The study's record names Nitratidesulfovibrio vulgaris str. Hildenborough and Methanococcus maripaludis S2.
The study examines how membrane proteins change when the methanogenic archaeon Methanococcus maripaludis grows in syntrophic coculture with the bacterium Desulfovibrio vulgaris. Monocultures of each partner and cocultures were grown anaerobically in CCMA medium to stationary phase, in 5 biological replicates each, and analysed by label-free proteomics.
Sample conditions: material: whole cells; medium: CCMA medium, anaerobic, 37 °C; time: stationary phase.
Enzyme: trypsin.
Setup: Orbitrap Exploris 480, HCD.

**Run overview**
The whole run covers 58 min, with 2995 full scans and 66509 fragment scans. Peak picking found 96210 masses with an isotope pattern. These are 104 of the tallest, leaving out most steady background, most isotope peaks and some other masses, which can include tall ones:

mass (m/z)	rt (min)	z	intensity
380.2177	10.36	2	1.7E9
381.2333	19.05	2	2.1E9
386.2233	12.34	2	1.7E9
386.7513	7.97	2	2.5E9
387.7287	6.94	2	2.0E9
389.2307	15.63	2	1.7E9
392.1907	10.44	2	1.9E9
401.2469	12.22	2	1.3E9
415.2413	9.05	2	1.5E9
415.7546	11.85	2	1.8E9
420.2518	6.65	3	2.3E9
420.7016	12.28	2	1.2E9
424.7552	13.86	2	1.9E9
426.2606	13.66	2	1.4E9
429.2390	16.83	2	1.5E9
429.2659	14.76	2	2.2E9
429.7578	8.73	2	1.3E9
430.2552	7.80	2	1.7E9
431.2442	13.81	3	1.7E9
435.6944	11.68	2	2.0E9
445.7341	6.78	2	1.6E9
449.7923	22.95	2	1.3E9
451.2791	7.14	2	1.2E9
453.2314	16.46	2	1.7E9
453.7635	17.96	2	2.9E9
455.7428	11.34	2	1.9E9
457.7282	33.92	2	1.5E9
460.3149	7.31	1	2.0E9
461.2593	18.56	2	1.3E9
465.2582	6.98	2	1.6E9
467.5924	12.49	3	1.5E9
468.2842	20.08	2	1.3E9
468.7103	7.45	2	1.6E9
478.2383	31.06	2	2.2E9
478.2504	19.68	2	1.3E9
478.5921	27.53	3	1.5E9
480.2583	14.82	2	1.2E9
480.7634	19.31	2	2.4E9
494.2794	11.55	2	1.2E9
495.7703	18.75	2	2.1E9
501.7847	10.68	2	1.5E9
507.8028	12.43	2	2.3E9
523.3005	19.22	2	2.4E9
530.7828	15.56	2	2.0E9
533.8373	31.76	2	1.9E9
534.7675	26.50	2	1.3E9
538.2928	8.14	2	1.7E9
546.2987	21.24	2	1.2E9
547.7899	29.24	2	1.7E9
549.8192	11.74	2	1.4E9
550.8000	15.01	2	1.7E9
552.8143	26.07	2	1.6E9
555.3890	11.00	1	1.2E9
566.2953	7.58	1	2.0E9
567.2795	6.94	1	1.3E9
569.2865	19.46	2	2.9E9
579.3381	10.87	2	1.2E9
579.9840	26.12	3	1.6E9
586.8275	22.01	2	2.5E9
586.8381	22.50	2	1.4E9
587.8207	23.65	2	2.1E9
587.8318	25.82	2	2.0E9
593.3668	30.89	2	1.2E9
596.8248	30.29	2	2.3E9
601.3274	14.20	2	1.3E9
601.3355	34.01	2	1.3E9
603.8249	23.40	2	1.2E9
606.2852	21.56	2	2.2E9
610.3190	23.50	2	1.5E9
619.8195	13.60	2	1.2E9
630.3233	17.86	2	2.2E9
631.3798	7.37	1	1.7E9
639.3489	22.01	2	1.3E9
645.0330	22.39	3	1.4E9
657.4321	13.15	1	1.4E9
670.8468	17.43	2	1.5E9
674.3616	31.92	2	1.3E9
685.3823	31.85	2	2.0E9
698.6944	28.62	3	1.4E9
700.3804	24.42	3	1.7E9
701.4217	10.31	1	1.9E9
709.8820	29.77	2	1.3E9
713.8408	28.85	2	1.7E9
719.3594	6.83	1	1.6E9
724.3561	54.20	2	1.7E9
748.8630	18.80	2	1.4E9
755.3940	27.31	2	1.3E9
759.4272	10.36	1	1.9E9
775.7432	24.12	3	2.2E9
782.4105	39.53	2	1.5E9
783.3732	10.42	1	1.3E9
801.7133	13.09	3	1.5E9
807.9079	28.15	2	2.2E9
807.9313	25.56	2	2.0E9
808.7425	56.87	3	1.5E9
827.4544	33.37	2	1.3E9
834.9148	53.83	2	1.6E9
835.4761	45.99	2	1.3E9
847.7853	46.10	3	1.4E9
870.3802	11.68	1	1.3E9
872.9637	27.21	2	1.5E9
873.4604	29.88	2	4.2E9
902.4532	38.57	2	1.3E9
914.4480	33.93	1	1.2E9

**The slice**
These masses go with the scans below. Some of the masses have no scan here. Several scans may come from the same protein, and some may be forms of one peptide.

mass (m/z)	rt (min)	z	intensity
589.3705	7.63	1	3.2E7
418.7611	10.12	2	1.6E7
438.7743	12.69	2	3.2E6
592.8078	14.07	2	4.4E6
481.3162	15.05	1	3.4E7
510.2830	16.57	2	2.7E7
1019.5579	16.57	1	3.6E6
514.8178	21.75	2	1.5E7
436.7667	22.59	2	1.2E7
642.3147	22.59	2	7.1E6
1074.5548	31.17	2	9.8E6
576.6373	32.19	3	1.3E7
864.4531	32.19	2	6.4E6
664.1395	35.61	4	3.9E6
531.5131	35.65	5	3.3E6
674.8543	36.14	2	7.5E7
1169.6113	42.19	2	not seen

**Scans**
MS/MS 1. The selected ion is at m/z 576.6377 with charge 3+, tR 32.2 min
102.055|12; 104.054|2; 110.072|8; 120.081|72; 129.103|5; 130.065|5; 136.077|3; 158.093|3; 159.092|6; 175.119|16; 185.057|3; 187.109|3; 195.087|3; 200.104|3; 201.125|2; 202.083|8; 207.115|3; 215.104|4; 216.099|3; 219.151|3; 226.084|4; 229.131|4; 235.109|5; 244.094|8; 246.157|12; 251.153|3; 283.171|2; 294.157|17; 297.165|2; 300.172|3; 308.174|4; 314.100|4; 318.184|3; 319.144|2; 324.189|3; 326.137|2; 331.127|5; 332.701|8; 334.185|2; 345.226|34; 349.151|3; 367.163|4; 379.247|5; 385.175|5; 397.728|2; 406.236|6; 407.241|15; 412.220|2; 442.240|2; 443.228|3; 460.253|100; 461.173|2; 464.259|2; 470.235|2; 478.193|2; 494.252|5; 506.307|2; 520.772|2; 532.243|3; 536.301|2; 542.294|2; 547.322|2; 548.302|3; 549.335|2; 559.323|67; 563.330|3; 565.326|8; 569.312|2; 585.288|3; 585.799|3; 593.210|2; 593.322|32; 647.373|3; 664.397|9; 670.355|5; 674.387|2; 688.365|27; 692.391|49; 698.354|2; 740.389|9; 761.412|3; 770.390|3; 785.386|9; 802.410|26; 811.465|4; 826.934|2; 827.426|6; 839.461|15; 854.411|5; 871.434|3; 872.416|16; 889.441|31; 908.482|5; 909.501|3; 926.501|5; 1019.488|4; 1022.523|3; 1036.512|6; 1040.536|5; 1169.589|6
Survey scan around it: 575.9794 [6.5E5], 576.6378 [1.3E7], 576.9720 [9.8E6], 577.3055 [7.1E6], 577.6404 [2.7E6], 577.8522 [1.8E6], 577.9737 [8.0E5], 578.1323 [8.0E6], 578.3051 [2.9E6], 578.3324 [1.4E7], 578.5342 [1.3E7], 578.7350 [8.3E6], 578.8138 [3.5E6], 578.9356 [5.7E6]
Fragment annotation:
ion	m/z
y1 +R	175.119
y2 +A	246.157
y3 +V	345.226
y4 +D	460.253
y5 +V	559.323
y6 +E	688.365
y7 +N	802.410
y8 +S	889.441
y9 +F	1036.512
b3 +VGH	294.157
b4 +L	407.241
b5 +W	593.322
b5++	297.165
b6 +V	692.391
b7 +F	839.461
b8 +S	926.501
b9 +N	1040.536
b9++	520.772
b10 +E	1169.589
b10++	585.288
y1-NH3	158.093
y2-NH3	229.131
y4-H2O	442.240
y4-NH3	443.228
y5-NH3	542.294
y6-H2O	670.355
y7-NH3	785.386
y8-H2O	871.434
y8-NH3	872.416
y9-NH3	1019.488
b6-H2O	674.387
b8-H2O	908.482
b9-H2O	1022.523
a2	129.103
a4	379.247
a5	565.326
a6	664.397
a7	811.465
int. VD-CO	187.109
int. GH	195.087
int. SN	202.083
int. FS-CO	207.115
int. VD	215.104
int. NE-CO	216.099
int. NE-H2O	226.084
int. FS	235.109
int. NE	244.094
int. HL	251.153
int. LW	300.172
int. GHL	308.174
int. SNE	331.127
int. FSN	349.151
int. FSNE	478.193
int. GHLW	494.252
int. HLWV	536.301
imm E	102.055
imm H	110.072
imm F	120.081
imm W	159.092
Putative peptide: VGHLWVFSNEVDVAR
Est. probability: 99%
Competing matches: none
Source protein: Uncharacterized protein (DVU_0495, Q72ES4, Nitratidesulfovibrio vulgaris)

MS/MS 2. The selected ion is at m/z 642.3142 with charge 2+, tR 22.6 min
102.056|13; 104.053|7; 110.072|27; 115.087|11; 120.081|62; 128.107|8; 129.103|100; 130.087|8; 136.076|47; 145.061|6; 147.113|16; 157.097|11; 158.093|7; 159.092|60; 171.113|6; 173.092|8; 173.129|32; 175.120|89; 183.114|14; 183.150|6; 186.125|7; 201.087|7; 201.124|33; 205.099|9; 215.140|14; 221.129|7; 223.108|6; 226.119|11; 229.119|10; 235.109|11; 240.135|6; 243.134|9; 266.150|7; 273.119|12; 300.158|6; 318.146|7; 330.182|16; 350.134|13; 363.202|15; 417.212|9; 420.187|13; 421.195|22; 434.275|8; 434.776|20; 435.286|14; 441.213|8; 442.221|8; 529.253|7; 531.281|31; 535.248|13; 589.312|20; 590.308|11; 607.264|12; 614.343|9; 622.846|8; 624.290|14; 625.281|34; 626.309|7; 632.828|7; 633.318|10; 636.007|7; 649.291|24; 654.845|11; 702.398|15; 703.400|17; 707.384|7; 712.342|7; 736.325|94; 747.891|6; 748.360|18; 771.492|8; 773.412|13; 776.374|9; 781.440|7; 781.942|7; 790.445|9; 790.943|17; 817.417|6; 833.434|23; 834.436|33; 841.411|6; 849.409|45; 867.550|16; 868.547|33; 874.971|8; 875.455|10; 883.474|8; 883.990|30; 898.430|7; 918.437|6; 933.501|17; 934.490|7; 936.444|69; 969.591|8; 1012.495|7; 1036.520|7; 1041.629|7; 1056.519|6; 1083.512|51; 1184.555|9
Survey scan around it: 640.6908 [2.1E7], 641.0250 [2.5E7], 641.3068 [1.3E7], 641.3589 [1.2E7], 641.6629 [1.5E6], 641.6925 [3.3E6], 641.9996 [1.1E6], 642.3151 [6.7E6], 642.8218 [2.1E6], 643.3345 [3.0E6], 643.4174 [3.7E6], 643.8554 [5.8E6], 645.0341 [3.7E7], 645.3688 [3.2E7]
Fragment annotation:
ion	m/z
y1 +R	175.120
y3 +TS	363.202
y5 +GD	535.248
y6 +N	649.291
y7 +S	736.325
y8 +L	849.409
y9 +S	936.444
y10 +F	1083.512
y11 +T	1184.555
b2 +VT	201.124
y1-NH3	158.093
y9-H2O	918.437
b2-H2O	183.114
b3-H2O	330.182
b4-H2O	417.212
a2	173.129
precursor-H2O++	633.318
imm F	120.081
Putative peptide: VTFSLSNGDTSR
Est. probability: 90%
Competing matches: none
Source protein: Conserved domain protein (DVU_2945, Q727B0, Nitratidesulfovibrio vulgaris)

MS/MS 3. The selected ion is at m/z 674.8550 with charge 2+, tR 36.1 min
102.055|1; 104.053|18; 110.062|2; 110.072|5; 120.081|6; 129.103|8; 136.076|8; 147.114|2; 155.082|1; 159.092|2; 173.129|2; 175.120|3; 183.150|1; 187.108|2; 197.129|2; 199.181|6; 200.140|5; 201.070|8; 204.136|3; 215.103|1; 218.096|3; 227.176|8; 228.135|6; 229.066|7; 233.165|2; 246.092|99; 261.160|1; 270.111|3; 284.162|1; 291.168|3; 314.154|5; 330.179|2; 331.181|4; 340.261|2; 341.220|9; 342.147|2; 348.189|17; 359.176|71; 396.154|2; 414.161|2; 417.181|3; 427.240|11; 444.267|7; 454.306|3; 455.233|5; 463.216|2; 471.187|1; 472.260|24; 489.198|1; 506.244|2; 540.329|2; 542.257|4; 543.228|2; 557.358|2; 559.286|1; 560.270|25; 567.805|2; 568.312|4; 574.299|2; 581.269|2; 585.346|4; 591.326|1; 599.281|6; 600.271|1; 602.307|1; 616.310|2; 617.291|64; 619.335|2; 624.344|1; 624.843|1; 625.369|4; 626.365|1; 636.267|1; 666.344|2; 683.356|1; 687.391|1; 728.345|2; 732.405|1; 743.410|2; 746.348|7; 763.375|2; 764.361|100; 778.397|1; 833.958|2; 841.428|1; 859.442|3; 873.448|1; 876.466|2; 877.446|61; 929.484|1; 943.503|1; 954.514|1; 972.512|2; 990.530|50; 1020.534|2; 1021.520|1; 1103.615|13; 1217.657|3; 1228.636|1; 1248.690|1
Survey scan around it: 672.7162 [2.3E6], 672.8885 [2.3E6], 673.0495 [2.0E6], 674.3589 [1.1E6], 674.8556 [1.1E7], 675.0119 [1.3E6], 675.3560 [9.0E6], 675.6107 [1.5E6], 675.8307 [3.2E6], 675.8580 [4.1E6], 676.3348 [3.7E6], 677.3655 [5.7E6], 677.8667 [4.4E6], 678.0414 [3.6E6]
Fragment annotation:
ion	m/z
y1 +K	147.114
y8	990.530
y9 +I	1103.615
y10 +N	1217.657
b2 +MN	246.092
b3 +I	359.176
y1-H2O	129.103
y8-H2O	972.512
b2-NH3	229.066
b3-NH3	342.147
b5-NH3	543.228
a2	218.096
a3	331.181
precursor-NH3++	666.344
imm M	104.053
imm F	120.081
Putative peptide: MNINSIK(ac)PDFK
Est. probability: 30%
Competing matches: MNINSIKPDFK(ac), 20%; another sequence or form, 50%
Too few site-determining ions to place the modification firmly.
Source protein: Uncharacterized protein (HNP90_001728, A0A7J9PI88, Methanococcus maripaludis), if the peptide is right

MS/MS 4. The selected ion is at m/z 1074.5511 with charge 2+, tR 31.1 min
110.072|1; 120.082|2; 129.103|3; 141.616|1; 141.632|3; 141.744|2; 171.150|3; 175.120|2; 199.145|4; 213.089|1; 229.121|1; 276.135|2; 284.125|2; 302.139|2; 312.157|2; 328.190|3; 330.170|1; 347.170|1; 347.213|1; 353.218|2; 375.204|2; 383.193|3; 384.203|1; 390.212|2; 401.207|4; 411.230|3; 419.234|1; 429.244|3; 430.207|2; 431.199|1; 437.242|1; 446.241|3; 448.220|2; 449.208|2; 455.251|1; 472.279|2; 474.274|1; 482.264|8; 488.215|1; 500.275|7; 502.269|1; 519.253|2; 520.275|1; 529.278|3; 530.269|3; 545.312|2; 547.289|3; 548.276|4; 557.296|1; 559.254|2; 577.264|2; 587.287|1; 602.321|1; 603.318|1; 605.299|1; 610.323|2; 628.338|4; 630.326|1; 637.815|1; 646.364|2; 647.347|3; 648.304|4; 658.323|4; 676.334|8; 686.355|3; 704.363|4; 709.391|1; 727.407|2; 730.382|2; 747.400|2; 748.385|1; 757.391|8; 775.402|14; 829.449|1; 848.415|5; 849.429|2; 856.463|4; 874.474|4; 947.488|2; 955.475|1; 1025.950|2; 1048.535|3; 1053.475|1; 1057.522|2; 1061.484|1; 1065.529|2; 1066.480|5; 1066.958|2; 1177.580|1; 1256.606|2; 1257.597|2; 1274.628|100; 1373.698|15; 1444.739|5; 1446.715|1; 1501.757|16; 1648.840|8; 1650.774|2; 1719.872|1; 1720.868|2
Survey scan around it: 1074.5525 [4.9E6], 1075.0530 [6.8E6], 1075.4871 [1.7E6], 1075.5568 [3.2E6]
Fragment annotation:
ion	m/z
y1 +R	175.120
y4 +SGA	390.212
y5 +E	519.253
y6 +E	648.304
y8 +TV	848.415
y9 +V	947.488
y10 +T	1048.535
y11 +E	1177.580
y12 +P	1274.628
y12++	637.815
y13 +V	1373.698
y14 +A	1444.739
y15 +G	1501.757
y16 +F	1648.840
y17 +A	1719.872
b2 +VV	199.145
b3 +E	328.190
b4 +T	429.244
b5 +A	500.275
b6 +F	647.347
b7 +G	704.363
b8 +A	775.402
b9 +V	874.474
y12-H2O	1256.606
y12-NH3	1257.597
b4-H2O	411.230
b5-H2O	482.264
b7-H2O	686.355
b8-H2O	757.391
b9-H2O	856.463
a2	171.150
a5	472.279
int. VE	229.121
int. AFG	276.135
int. ETA-H2O	284.125
int. ETA	302.139
int. VET-H2O	312.157
int. VET	330.170
int. FGAV	375.204
int. VETA	401.207
int. ETAF	449.208
imm F	120.082
y17 isotope	1720.868
Putative peptide: VVETAFGAVPETVTVEESGAR
Est. probability: 99%
Competing matches: none
Source protein: Uncharacterized protein (DVU_0495, Q72ES4, Nitratidesulfovibrio vulgaris)

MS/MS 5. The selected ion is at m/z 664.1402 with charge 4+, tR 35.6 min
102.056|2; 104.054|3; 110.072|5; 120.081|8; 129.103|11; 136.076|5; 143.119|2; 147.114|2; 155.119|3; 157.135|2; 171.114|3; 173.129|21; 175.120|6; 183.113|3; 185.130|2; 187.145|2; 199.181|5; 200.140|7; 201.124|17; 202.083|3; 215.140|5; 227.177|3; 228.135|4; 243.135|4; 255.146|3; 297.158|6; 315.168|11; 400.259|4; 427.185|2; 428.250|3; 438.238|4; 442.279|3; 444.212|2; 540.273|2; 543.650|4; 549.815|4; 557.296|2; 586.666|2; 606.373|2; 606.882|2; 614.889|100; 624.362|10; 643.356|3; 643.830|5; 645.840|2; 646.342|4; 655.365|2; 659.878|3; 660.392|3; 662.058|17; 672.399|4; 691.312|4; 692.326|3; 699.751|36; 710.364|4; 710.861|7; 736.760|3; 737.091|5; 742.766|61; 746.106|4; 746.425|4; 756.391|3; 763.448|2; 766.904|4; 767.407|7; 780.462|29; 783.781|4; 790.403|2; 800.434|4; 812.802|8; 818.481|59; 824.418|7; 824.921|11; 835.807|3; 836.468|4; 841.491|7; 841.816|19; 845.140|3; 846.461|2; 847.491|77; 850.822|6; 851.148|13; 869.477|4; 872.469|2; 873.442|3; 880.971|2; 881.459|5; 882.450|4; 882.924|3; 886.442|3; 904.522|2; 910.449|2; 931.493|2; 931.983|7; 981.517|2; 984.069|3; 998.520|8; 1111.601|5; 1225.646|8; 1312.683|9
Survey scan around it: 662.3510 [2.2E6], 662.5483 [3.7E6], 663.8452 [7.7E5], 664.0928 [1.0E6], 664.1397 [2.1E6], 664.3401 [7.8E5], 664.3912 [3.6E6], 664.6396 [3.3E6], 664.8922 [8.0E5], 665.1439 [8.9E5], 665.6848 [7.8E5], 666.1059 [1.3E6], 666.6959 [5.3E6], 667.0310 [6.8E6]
Fragment annotation:
ion	m/z
y1 +R	175.120
y4 +VAP	442.279
y11++	614.889
y12++ +D	672.399
y14+++ +RE	543.650
y15+++ +E	586.666
y16+++ +L	624.362
y17+++ +L	662.058
y18+++ +I	699.751
y19+++ +E	742.766
y20+++ +L	780.462
y21+++ +N	818.481
y22+++ +S	847.491
b2 +LS	201.124
b3 +N	315.168
b4 +L	428.250
b5 +E	557.296
y2-NH3	255.146
y11-NH3++	606.373
y17-NH3++	984.069
b2-H2O	183.113
b3-H2O	297.158
b5-NH3	540.273
a2	173.129
a4	400.259
precursor-NH3++++	659.878
int. VA-CO	143.119
int. AL-CO	157.135
int. VA	171.114
int. AL	185.130
int. IL-CO	199.181
int. NL-CO	200.140
int. SN	202.083
int. LE-CO	215.140
int. IL	227.177
int. NL	228.135
int. LE	243.135
int. SNLE	444.212
imm E	102.056
imm H	110.072
Putative peptide: LSNLEILLEREDPVRLHALVAPR
Est. probability: 99%
Competing matches: none
Source protein: Conserved domain protein (DVU_2945, Q727B0, Nitratidesulfovibrio vulgaris)

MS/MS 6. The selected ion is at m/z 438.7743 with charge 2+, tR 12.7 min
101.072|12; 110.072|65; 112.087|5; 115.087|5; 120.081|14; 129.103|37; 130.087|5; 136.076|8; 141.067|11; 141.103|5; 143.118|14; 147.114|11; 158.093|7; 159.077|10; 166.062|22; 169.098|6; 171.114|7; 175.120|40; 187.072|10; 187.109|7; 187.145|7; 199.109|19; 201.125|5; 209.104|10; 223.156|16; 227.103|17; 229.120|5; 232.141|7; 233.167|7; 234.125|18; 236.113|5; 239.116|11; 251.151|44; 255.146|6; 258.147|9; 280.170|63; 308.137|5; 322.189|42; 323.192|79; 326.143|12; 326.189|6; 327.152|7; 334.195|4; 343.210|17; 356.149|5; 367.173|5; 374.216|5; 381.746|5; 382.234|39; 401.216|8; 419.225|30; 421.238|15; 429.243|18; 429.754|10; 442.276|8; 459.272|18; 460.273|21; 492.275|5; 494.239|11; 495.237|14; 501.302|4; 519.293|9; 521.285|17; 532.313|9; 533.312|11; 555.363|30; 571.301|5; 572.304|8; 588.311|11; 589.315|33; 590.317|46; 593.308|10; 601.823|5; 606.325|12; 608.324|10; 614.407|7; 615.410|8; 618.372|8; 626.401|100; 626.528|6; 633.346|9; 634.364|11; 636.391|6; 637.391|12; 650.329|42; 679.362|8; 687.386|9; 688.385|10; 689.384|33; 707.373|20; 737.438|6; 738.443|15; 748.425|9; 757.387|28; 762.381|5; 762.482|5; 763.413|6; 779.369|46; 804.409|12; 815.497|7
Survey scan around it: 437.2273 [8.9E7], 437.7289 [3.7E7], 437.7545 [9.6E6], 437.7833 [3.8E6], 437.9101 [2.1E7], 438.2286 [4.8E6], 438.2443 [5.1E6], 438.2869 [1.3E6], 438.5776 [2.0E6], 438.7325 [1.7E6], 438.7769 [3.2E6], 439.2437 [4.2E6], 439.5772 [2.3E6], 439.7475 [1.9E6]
Fragment annotation:
ion	m/z
y1 +R	175.120
y3 +AP	343.210
y4 +V	442.276
y5 +L	555.363
y6 +A	626.401
y7++ +H	382.234
b2 +LH	251.151
b3 +A	322.189
y1-NH3	158.093
y2-NH3	255.146
a2	223.156
imm H	110.072
imm R-NH3	112.087
Putative peptide: LHALVAPR
Est. probability: 90%
Competing matches: none
Source protein: Conserved domain protein (DVU_2945, Q727B0, Nitratidesulfovibrio vulgaris)

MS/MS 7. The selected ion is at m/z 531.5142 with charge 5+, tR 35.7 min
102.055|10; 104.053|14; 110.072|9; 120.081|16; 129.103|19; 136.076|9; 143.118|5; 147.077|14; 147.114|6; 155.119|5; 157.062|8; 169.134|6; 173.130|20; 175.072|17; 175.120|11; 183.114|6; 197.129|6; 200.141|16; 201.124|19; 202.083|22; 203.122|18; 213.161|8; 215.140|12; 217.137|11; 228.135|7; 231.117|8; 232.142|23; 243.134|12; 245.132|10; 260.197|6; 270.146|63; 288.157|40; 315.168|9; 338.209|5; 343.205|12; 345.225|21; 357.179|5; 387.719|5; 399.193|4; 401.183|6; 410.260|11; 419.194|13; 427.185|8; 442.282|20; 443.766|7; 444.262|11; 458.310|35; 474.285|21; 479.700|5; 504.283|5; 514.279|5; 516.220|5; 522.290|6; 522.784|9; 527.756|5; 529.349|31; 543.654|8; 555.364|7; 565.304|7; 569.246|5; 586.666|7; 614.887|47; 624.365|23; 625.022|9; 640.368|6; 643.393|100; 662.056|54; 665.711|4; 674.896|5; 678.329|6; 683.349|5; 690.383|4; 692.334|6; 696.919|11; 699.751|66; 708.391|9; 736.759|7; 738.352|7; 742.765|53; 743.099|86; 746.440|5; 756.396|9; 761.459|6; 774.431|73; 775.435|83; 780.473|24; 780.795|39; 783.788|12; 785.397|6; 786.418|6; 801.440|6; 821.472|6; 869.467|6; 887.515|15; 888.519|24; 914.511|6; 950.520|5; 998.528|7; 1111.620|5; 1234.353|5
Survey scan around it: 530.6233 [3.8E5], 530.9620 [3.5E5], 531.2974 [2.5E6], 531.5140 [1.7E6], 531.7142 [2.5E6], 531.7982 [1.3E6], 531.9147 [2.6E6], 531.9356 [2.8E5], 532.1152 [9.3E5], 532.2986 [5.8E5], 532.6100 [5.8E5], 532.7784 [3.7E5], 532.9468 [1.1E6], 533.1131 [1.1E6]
Same neutral mass as scan 5, in a different charge state and at about the same time. Recurring here: that scan's y4, y11++, y14+++, y15+++, y16+++, y17+++, y18+++ and y19+++.
Fragment annotation:
ion	m/z
y1 +R	175.120
y4 +VAP	442.282
y5 +L	555.364
y11++	614.887
y11+++	410.260
y14+++ +RED	543.654
y15+++ +E	586.666
y16+++ +L	624.365
y17+++ +L	662.056
y18+++ +I	699.751
y19+++ +E	742.765
b2 +LS	201.124
b3 +N	315.168
y7-NH3	746.440
b2-H2O	183.114
a2	173.130
int. NLE	357.179
int. RED	401.183
imm E	102.055
imm H	110.072
y19+++ isotope	743.099
Putative peptide: LSNLEILLEREDPVRLHALVAPR
Est. probability: 99%
Competing matches: none
Source protein: Conserved domain protein (DVU_2945, Q727B0, Nitratidesulfovibrio vulgaris)

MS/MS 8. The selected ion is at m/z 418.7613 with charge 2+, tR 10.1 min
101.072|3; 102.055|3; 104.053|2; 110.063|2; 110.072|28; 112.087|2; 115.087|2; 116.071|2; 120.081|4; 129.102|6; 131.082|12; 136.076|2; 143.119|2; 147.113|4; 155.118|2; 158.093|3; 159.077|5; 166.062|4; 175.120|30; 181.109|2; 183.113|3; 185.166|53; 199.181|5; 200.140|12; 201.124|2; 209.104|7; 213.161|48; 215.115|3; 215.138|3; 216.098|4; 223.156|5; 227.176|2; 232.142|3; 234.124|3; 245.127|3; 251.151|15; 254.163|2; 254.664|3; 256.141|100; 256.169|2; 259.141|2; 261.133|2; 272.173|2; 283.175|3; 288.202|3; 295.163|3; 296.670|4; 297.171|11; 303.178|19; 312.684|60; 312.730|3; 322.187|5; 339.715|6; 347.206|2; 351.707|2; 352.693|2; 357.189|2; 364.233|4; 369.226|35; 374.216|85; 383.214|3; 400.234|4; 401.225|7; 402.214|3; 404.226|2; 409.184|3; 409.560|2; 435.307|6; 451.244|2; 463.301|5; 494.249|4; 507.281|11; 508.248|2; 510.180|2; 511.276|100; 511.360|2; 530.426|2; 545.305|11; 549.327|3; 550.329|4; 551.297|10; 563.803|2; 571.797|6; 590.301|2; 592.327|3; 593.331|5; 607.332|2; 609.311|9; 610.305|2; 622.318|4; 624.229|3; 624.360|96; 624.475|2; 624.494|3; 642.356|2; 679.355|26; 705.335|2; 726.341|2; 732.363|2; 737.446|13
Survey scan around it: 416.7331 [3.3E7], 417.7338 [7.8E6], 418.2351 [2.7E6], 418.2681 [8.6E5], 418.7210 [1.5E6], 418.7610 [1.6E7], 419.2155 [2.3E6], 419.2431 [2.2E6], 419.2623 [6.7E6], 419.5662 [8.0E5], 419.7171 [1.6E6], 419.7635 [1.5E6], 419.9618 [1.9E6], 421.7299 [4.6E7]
Fragment annotation:
ion	m/z
y1 +R	175.120
y2 +G	232.142
y3 +A	303.178
y4 +A	374.216
y5 +H	511.276
y5++	256.141
y6 +L	624.360
y6++	312.684
y7 +L	737.446
y7++	369.226
b2 +VL	213.161
b4 +LH	463.301
y1-NH3	158.093
y2-NH3	215.115
y4-NH3	357.189
y5-NH3	494.249
y6-NH3	607.332
a2	185.166
a4	435.307
int. HA-CO	181.109
int. LL-CO	199.181
int. HA	209.104
int. LH-CO	223.156
int. LL	227.176
int. LH	251.151
int. LHA	322.187
int. LLH	364.233
imm H	110.072
imm R-NH3	112.087
Putative peptide: VLLHAAGR
Est. probability: 99%
Competing matches: none
Source protein: Uncharacterized protein (DVU_0495, Q72ES4, Nitratidesulfovibrio vulgaris)
Probable second peptide in the scan: SAGAFQTR [z=2] - b2 159.077, b3 216.098, y3 404.226, y4 551.297, y6 679.355

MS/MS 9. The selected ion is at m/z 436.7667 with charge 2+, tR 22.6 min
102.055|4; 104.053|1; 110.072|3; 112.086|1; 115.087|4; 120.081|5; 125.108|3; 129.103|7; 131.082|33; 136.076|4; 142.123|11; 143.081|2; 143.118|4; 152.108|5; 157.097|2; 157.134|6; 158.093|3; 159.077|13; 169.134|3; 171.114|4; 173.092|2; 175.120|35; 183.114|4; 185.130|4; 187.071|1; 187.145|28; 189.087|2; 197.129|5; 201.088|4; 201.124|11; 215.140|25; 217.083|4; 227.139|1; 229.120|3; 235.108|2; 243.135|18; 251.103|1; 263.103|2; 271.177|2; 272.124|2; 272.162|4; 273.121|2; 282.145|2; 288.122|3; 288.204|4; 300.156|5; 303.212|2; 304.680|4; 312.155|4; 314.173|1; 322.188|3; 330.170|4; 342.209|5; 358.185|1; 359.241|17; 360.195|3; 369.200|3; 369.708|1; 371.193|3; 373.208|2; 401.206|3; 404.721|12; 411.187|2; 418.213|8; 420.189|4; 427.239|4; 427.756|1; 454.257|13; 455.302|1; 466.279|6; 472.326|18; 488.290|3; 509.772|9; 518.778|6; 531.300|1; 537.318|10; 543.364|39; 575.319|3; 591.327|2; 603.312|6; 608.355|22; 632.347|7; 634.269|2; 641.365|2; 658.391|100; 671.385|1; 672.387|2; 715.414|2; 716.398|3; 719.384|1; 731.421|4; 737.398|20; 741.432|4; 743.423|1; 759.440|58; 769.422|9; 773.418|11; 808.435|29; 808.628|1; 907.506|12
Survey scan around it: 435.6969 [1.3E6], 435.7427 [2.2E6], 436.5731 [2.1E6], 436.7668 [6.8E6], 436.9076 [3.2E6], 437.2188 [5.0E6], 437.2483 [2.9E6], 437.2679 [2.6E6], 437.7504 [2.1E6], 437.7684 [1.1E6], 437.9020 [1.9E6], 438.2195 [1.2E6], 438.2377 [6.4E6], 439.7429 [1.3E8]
Fragment annotation:
ion	m/z
y1 +R	175.120
y2 +L	288.204
y3 +A	359.241
y4 +L	472.326
y5 +A	543.364
y6 +D	658.391
y7 +T	759.440
b2 +LT	215.140
b3 +D	330.170
b4 +A	401.206
y1-NH3	158.093
y2-NH3	271.177
y4-NH3	455.302
y6-NH3	641.365
y7-H2O	741.432
b2-H2O	197.129
b3-H2O	312.155
a2	187.145
a4	373.208
precursor-H2O++	427.756
int. AL-CO	157.134
int. AL	185.130
int. DA	187.071
int. TD-CO	189.087
int. TD	217.083
int. TDA	288.122
int. DAL	300.156
int. DALA	371.193
imm R-NH3	112.086
Putative peptide: LTDALALR
Est. probability: 99%
Competing matches: none
Source protein: Uncharacterized protein (DVU_0495, Q72ES4, Nitratidesulfovibrio vulgaris)
Probable second peptide in the scan: SALEVAEAAYKR [z=3] - b2 159.077, b3 272.162, y3 466.279, y4 537.318, y5 608.355, y6 737.398, y7 808.435, y8 907.506

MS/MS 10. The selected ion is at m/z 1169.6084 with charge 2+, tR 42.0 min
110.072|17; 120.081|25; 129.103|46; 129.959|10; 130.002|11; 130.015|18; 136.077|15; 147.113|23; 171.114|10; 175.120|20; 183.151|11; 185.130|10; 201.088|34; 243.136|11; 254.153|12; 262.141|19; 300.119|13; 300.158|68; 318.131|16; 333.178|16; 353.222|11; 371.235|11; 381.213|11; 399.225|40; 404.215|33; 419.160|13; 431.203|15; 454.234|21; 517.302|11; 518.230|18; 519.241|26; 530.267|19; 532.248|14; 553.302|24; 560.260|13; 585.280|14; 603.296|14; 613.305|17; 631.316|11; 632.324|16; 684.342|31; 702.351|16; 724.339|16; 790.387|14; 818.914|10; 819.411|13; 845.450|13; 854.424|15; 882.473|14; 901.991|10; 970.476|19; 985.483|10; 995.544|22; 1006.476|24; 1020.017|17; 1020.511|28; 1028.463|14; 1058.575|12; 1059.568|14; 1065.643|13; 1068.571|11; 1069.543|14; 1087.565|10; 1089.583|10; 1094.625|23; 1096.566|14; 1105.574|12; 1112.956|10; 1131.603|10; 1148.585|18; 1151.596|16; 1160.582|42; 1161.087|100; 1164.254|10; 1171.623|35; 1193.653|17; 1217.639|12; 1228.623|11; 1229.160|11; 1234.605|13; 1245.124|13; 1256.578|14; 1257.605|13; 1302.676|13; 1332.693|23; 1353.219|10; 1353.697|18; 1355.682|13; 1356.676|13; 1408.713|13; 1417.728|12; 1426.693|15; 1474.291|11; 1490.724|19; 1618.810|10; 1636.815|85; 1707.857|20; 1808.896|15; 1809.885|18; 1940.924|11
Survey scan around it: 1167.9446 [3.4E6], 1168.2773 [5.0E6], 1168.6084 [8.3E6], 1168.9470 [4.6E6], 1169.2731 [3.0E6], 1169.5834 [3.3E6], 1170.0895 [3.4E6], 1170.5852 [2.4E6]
Fragment annotation:
ion	m/z
y1 +K	147.113
y2 +D	262.141
y3 +A	333.178
y4 +A	404.215
y5 +D	519.241
y6 +L	632.324
y8 +AS	790.387
y10 +SE	1006.476
y13 +VLH	1355.682
y20++	1020.017
b2 +EA	201.088
b3 +V	300.158
b4 +V	399.225
b5 +M	530.267
b6 +T	631.316
b7 +A	702.351
b22++	1096.566
y1-H2O	129.103
y14-H2O	1408.713
y17-H2O++	845.450
b4-H2O	381.213
b6-H2O	613.305
b7-H2O	684.342
b22-H2O++	1087.565
precursor-H2O++	1160.582
precursor-NH3++	1161.087
int. APIA	353.222
imm H	110.072
y20++ isotope	1020.511
y13 isotope	1356.676
Putative peptide: EAVVMTAPIAVLHSEASLDAADK
Est. probability: 75%
Competing matches: another sequence or form, 25%

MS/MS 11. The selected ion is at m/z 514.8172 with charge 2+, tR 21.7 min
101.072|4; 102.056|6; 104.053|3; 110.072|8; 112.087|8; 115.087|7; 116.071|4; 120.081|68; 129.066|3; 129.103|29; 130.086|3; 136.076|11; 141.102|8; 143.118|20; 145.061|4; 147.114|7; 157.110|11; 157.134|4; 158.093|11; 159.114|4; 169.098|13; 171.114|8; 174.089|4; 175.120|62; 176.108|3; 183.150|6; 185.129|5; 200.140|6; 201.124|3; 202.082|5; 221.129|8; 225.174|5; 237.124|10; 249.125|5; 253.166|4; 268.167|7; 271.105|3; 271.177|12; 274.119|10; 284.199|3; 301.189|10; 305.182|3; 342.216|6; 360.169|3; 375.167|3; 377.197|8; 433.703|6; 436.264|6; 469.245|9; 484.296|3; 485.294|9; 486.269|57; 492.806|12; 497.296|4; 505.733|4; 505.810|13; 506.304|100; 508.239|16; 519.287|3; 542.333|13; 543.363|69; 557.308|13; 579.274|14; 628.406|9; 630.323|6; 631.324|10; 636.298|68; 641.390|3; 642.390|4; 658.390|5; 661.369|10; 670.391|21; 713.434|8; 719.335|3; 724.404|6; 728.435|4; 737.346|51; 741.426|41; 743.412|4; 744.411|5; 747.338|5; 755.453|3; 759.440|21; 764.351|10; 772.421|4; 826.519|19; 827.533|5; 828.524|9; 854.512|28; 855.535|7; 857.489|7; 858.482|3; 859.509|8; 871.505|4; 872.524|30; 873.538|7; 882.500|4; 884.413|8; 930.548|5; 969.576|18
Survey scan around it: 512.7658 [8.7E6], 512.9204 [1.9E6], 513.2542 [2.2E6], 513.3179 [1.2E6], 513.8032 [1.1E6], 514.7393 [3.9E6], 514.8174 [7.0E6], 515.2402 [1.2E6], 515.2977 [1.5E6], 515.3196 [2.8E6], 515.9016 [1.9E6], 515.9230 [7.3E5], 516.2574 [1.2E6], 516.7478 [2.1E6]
Compared with scan 9, this peptide measures about 156.10 Da heavier. Recurring here: that scan's y1, y5, y6 and y7. Shifted by that mass: scan 9's b3 to 486.269 (b4 here), b4 to 557.308 (b5 here).
Fragment annotation:
ion	m/z
y1 +R	175.120
y5	543.363
y6 +D	658.390
y7 +T	759.440
y8 +L	872.524
b4	486.269
b5 +A	557.308
b6 +L	670.391
b7 +A	741.426
b8 +L	854.512
y1-H2O	157.110
y1-NH3	158.093
y2-NH3	271.177
y3-NH3	342.216
b2-NH3	253.166
b4-NH3	469.245
b7-NH3	724.404
a7	713.434
a8	826.519
precursor-H2O++	505.810
precursor-NH3++	506.304
int. AL-CO	157.134
int. AL	185.129
imm R-NH3	112.087
Putative peptide: RLTDALALR
Est. probability: 99%
Competing matches: none
Source protein: Uncharacterized protein (DVU_0495, Q72ES4, Nitratidesulfovibrio vulgaris)
Probable second peptide in the scan: GSFTGAMAMR [z=2] - b2 145.061, y3 377.197, y4 508.239, y5 579.274, y6 636.298, y7 737.346, y8 884.413

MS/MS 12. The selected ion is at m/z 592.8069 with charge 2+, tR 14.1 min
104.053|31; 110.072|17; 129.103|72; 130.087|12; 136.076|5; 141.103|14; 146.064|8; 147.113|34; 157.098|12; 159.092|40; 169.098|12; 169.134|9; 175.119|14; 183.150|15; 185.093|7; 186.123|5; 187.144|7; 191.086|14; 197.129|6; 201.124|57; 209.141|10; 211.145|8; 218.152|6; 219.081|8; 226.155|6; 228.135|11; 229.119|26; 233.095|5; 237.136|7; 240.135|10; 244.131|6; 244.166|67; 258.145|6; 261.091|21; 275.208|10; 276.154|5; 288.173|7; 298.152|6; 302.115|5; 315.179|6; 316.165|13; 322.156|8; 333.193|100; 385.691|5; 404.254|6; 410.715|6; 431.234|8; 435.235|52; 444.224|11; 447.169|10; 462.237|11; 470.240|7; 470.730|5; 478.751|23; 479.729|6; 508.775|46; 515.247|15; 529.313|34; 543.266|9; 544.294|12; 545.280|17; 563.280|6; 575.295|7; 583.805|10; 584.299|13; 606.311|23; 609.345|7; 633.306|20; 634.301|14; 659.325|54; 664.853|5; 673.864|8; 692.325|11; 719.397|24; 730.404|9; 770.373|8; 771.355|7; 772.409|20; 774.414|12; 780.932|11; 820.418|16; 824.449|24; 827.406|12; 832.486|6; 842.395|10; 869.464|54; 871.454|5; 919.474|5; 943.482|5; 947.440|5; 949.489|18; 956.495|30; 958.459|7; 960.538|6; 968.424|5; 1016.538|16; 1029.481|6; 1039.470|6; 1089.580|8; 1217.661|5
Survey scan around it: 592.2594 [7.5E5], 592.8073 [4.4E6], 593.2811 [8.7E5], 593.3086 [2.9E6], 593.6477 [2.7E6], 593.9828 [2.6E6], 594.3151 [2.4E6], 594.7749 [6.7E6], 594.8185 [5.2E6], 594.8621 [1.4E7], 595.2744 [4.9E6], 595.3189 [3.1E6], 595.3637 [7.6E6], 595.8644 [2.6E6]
Fragment annotation:
ion	m/z
y1 +R	175.119
y4 +GQA	431.234
y5 +N	545.280
y6 +N	659.325
y7 +I	772.409
y8 +P	869.464
y8++	435.235
y9 +S	956.495
y9++	478.751
b2 +DI	229.119
y9-NH3++	470.240
a2	201.124
precursor-H2O++	583.805
precursor-NH3++	584.299
Putative peptide: DISPINNGQAR
Est. probability: 99%
Competing matches: none
Source protein: Conserved domain protein (DVU_2945, Q727B0, Nitratidesulfovibrio vulgaris)
Probable second peptide in the scan: MSTLEKEQIISDEKK [z=3] - y1 147.113, b2 219.081, y2 275.208, y3 404.254, y5 606.311, y6 719.397, y7 832.486, y8 960.538, y9 1089.580

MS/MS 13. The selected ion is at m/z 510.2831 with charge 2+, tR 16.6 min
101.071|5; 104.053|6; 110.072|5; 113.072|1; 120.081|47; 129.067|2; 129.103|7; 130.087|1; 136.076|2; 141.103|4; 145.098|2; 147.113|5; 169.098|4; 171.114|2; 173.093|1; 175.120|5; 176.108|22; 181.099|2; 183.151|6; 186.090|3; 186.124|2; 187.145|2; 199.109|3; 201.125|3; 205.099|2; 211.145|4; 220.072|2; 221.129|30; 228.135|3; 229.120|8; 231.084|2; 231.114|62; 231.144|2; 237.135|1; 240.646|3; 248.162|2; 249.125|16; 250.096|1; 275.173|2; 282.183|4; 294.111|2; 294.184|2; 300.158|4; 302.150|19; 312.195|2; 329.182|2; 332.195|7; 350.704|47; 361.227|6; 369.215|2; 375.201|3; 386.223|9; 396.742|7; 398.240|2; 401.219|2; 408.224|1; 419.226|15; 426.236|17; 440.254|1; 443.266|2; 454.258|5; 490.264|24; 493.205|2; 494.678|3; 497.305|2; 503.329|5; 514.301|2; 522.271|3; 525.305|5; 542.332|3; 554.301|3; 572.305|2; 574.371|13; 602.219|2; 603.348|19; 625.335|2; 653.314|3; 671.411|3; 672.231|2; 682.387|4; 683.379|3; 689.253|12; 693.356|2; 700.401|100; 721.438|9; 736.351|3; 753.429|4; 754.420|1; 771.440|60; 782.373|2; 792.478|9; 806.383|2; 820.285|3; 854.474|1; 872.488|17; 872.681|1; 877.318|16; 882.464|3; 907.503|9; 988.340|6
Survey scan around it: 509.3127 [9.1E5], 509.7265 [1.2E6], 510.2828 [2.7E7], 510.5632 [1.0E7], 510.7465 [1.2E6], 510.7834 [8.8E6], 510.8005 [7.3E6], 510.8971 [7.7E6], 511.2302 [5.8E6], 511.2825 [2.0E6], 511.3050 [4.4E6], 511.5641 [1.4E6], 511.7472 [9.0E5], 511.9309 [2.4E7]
Fragment annotation:
ion	m/z
y1 +K	147.113
y2 +Q	275.173
y3 +G	332.195
y4 +S	419.226
y5 +A	490.264
y6 +L	603.348
y7 +P	700.401
y7++	350.704
y8 +A	771.440
y8++	386.223
y9 +T	872.488
b2 +FT	249.125
y1-H2O	129.103
y1-NH3	130.087
y4-H2O	401.219
y7-H2O	682.387
y7-NH3	683.379
y8-H2O	753.429
y9-H2O	854.474
b2-H2O	231.114
b3-H2O	302.150
a2	221.129
int. AP-CO	141.103
int. TA-CO	145.098
int. AP	169.098
int. TA	173.093
int. PL-CO	183.151
int. GQ	186.090
int. PL	211.145
int. APL	282.183
int. LASG	329.182
int. PLAS	369.215
int. PLASG	426.236
imm Q	101.071
imm F	120.081
Putative peptide: FTAPLASGQK
Est. probability: 99%
Competing matches: none
Source protein: Uncharacterized protein (DVU_0495, Q72ES4, Nitratidesulfovibrio vulgaris)
Probable second peptide in the scan: LDAFATVKR [z=2] - y1 175.120, b2 229.120, b3 300.158, y4 503.329, y5 574.371, y6 721.438, y7 792.478, y8 907.503

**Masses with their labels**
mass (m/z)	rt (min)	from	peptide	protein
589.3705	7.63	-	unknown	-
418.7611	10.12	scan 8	VLLHAAGR	Uncharacterized protein (Q72ES4)
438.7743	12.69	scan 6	LHALVAPR	Conserved domain protein (Q727B0)
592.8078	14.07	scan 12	DISPINNGQAR	Conserved domain protein (Q727B0)
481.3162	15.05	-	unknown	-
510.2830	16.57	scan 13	FTAPLASGQK	Uncharacterized protein (Q72ES4)
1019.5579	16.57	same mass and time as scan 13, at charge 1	FTAPLASGQK	Uncharacterized protein (Q72ES4)
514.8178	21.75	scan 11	RLTDALALR	Uncharacterized protein (Q72ES4)
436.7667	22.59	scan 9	LTDALALR	Uncharacterized protein (Q72ES4)
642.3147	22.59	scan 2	VTFSLSNGDTSR	Conserved domain protein (Q727B0)
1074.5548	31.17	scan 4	VVETAFGAVPETVTVEESGAR	Uncharacterized protein (Q72ES4)
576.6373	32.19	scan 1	VGHLWVFSNEVDVAR	Uncharacterized protein (Q72ES4)
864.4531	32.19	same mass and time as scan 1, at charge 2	VGHLWVFSNEVDVAR	Uncharacterized protein (Q72ES4)
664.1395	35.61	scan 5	LSNLEILLEREDPVRLHALVAPR	Conserved domain protein (Q727B0)
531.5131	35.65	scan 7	LSNLEILLEREDPVRLHALVAPR	Conserved domain protein (Q727B0)
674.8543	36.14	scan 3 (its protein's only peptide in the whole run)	MNINSIK(ac)PDFK (only a guess)	Uncharacterized protein (A0A7J9PI88), if the peptide is right (rests on one peptide)
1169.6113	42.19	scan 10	EAVVMTAPIAVLHSEASLDAADK (uncertain)	-

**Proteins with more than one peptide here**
- Scans 1, 4, 8, 9, 11 and 13: 6 peptides of Uncharacterized protein (DVU_0495, Q72ES4, Nitratidesulfovibrio vulgaris). These scans cover residues 20-34, 88-96, 173-203 and 352-359 of its 398 residues.
- Scans 2, 5, 6, 7 and 12: 4 peptides of Conserved domain protein (DVU_2945, Q727B0, Nitratidesulfovibrio vulgaris). These scans cover residues 69-91, 172-182 and 198-209 of its 285 residues.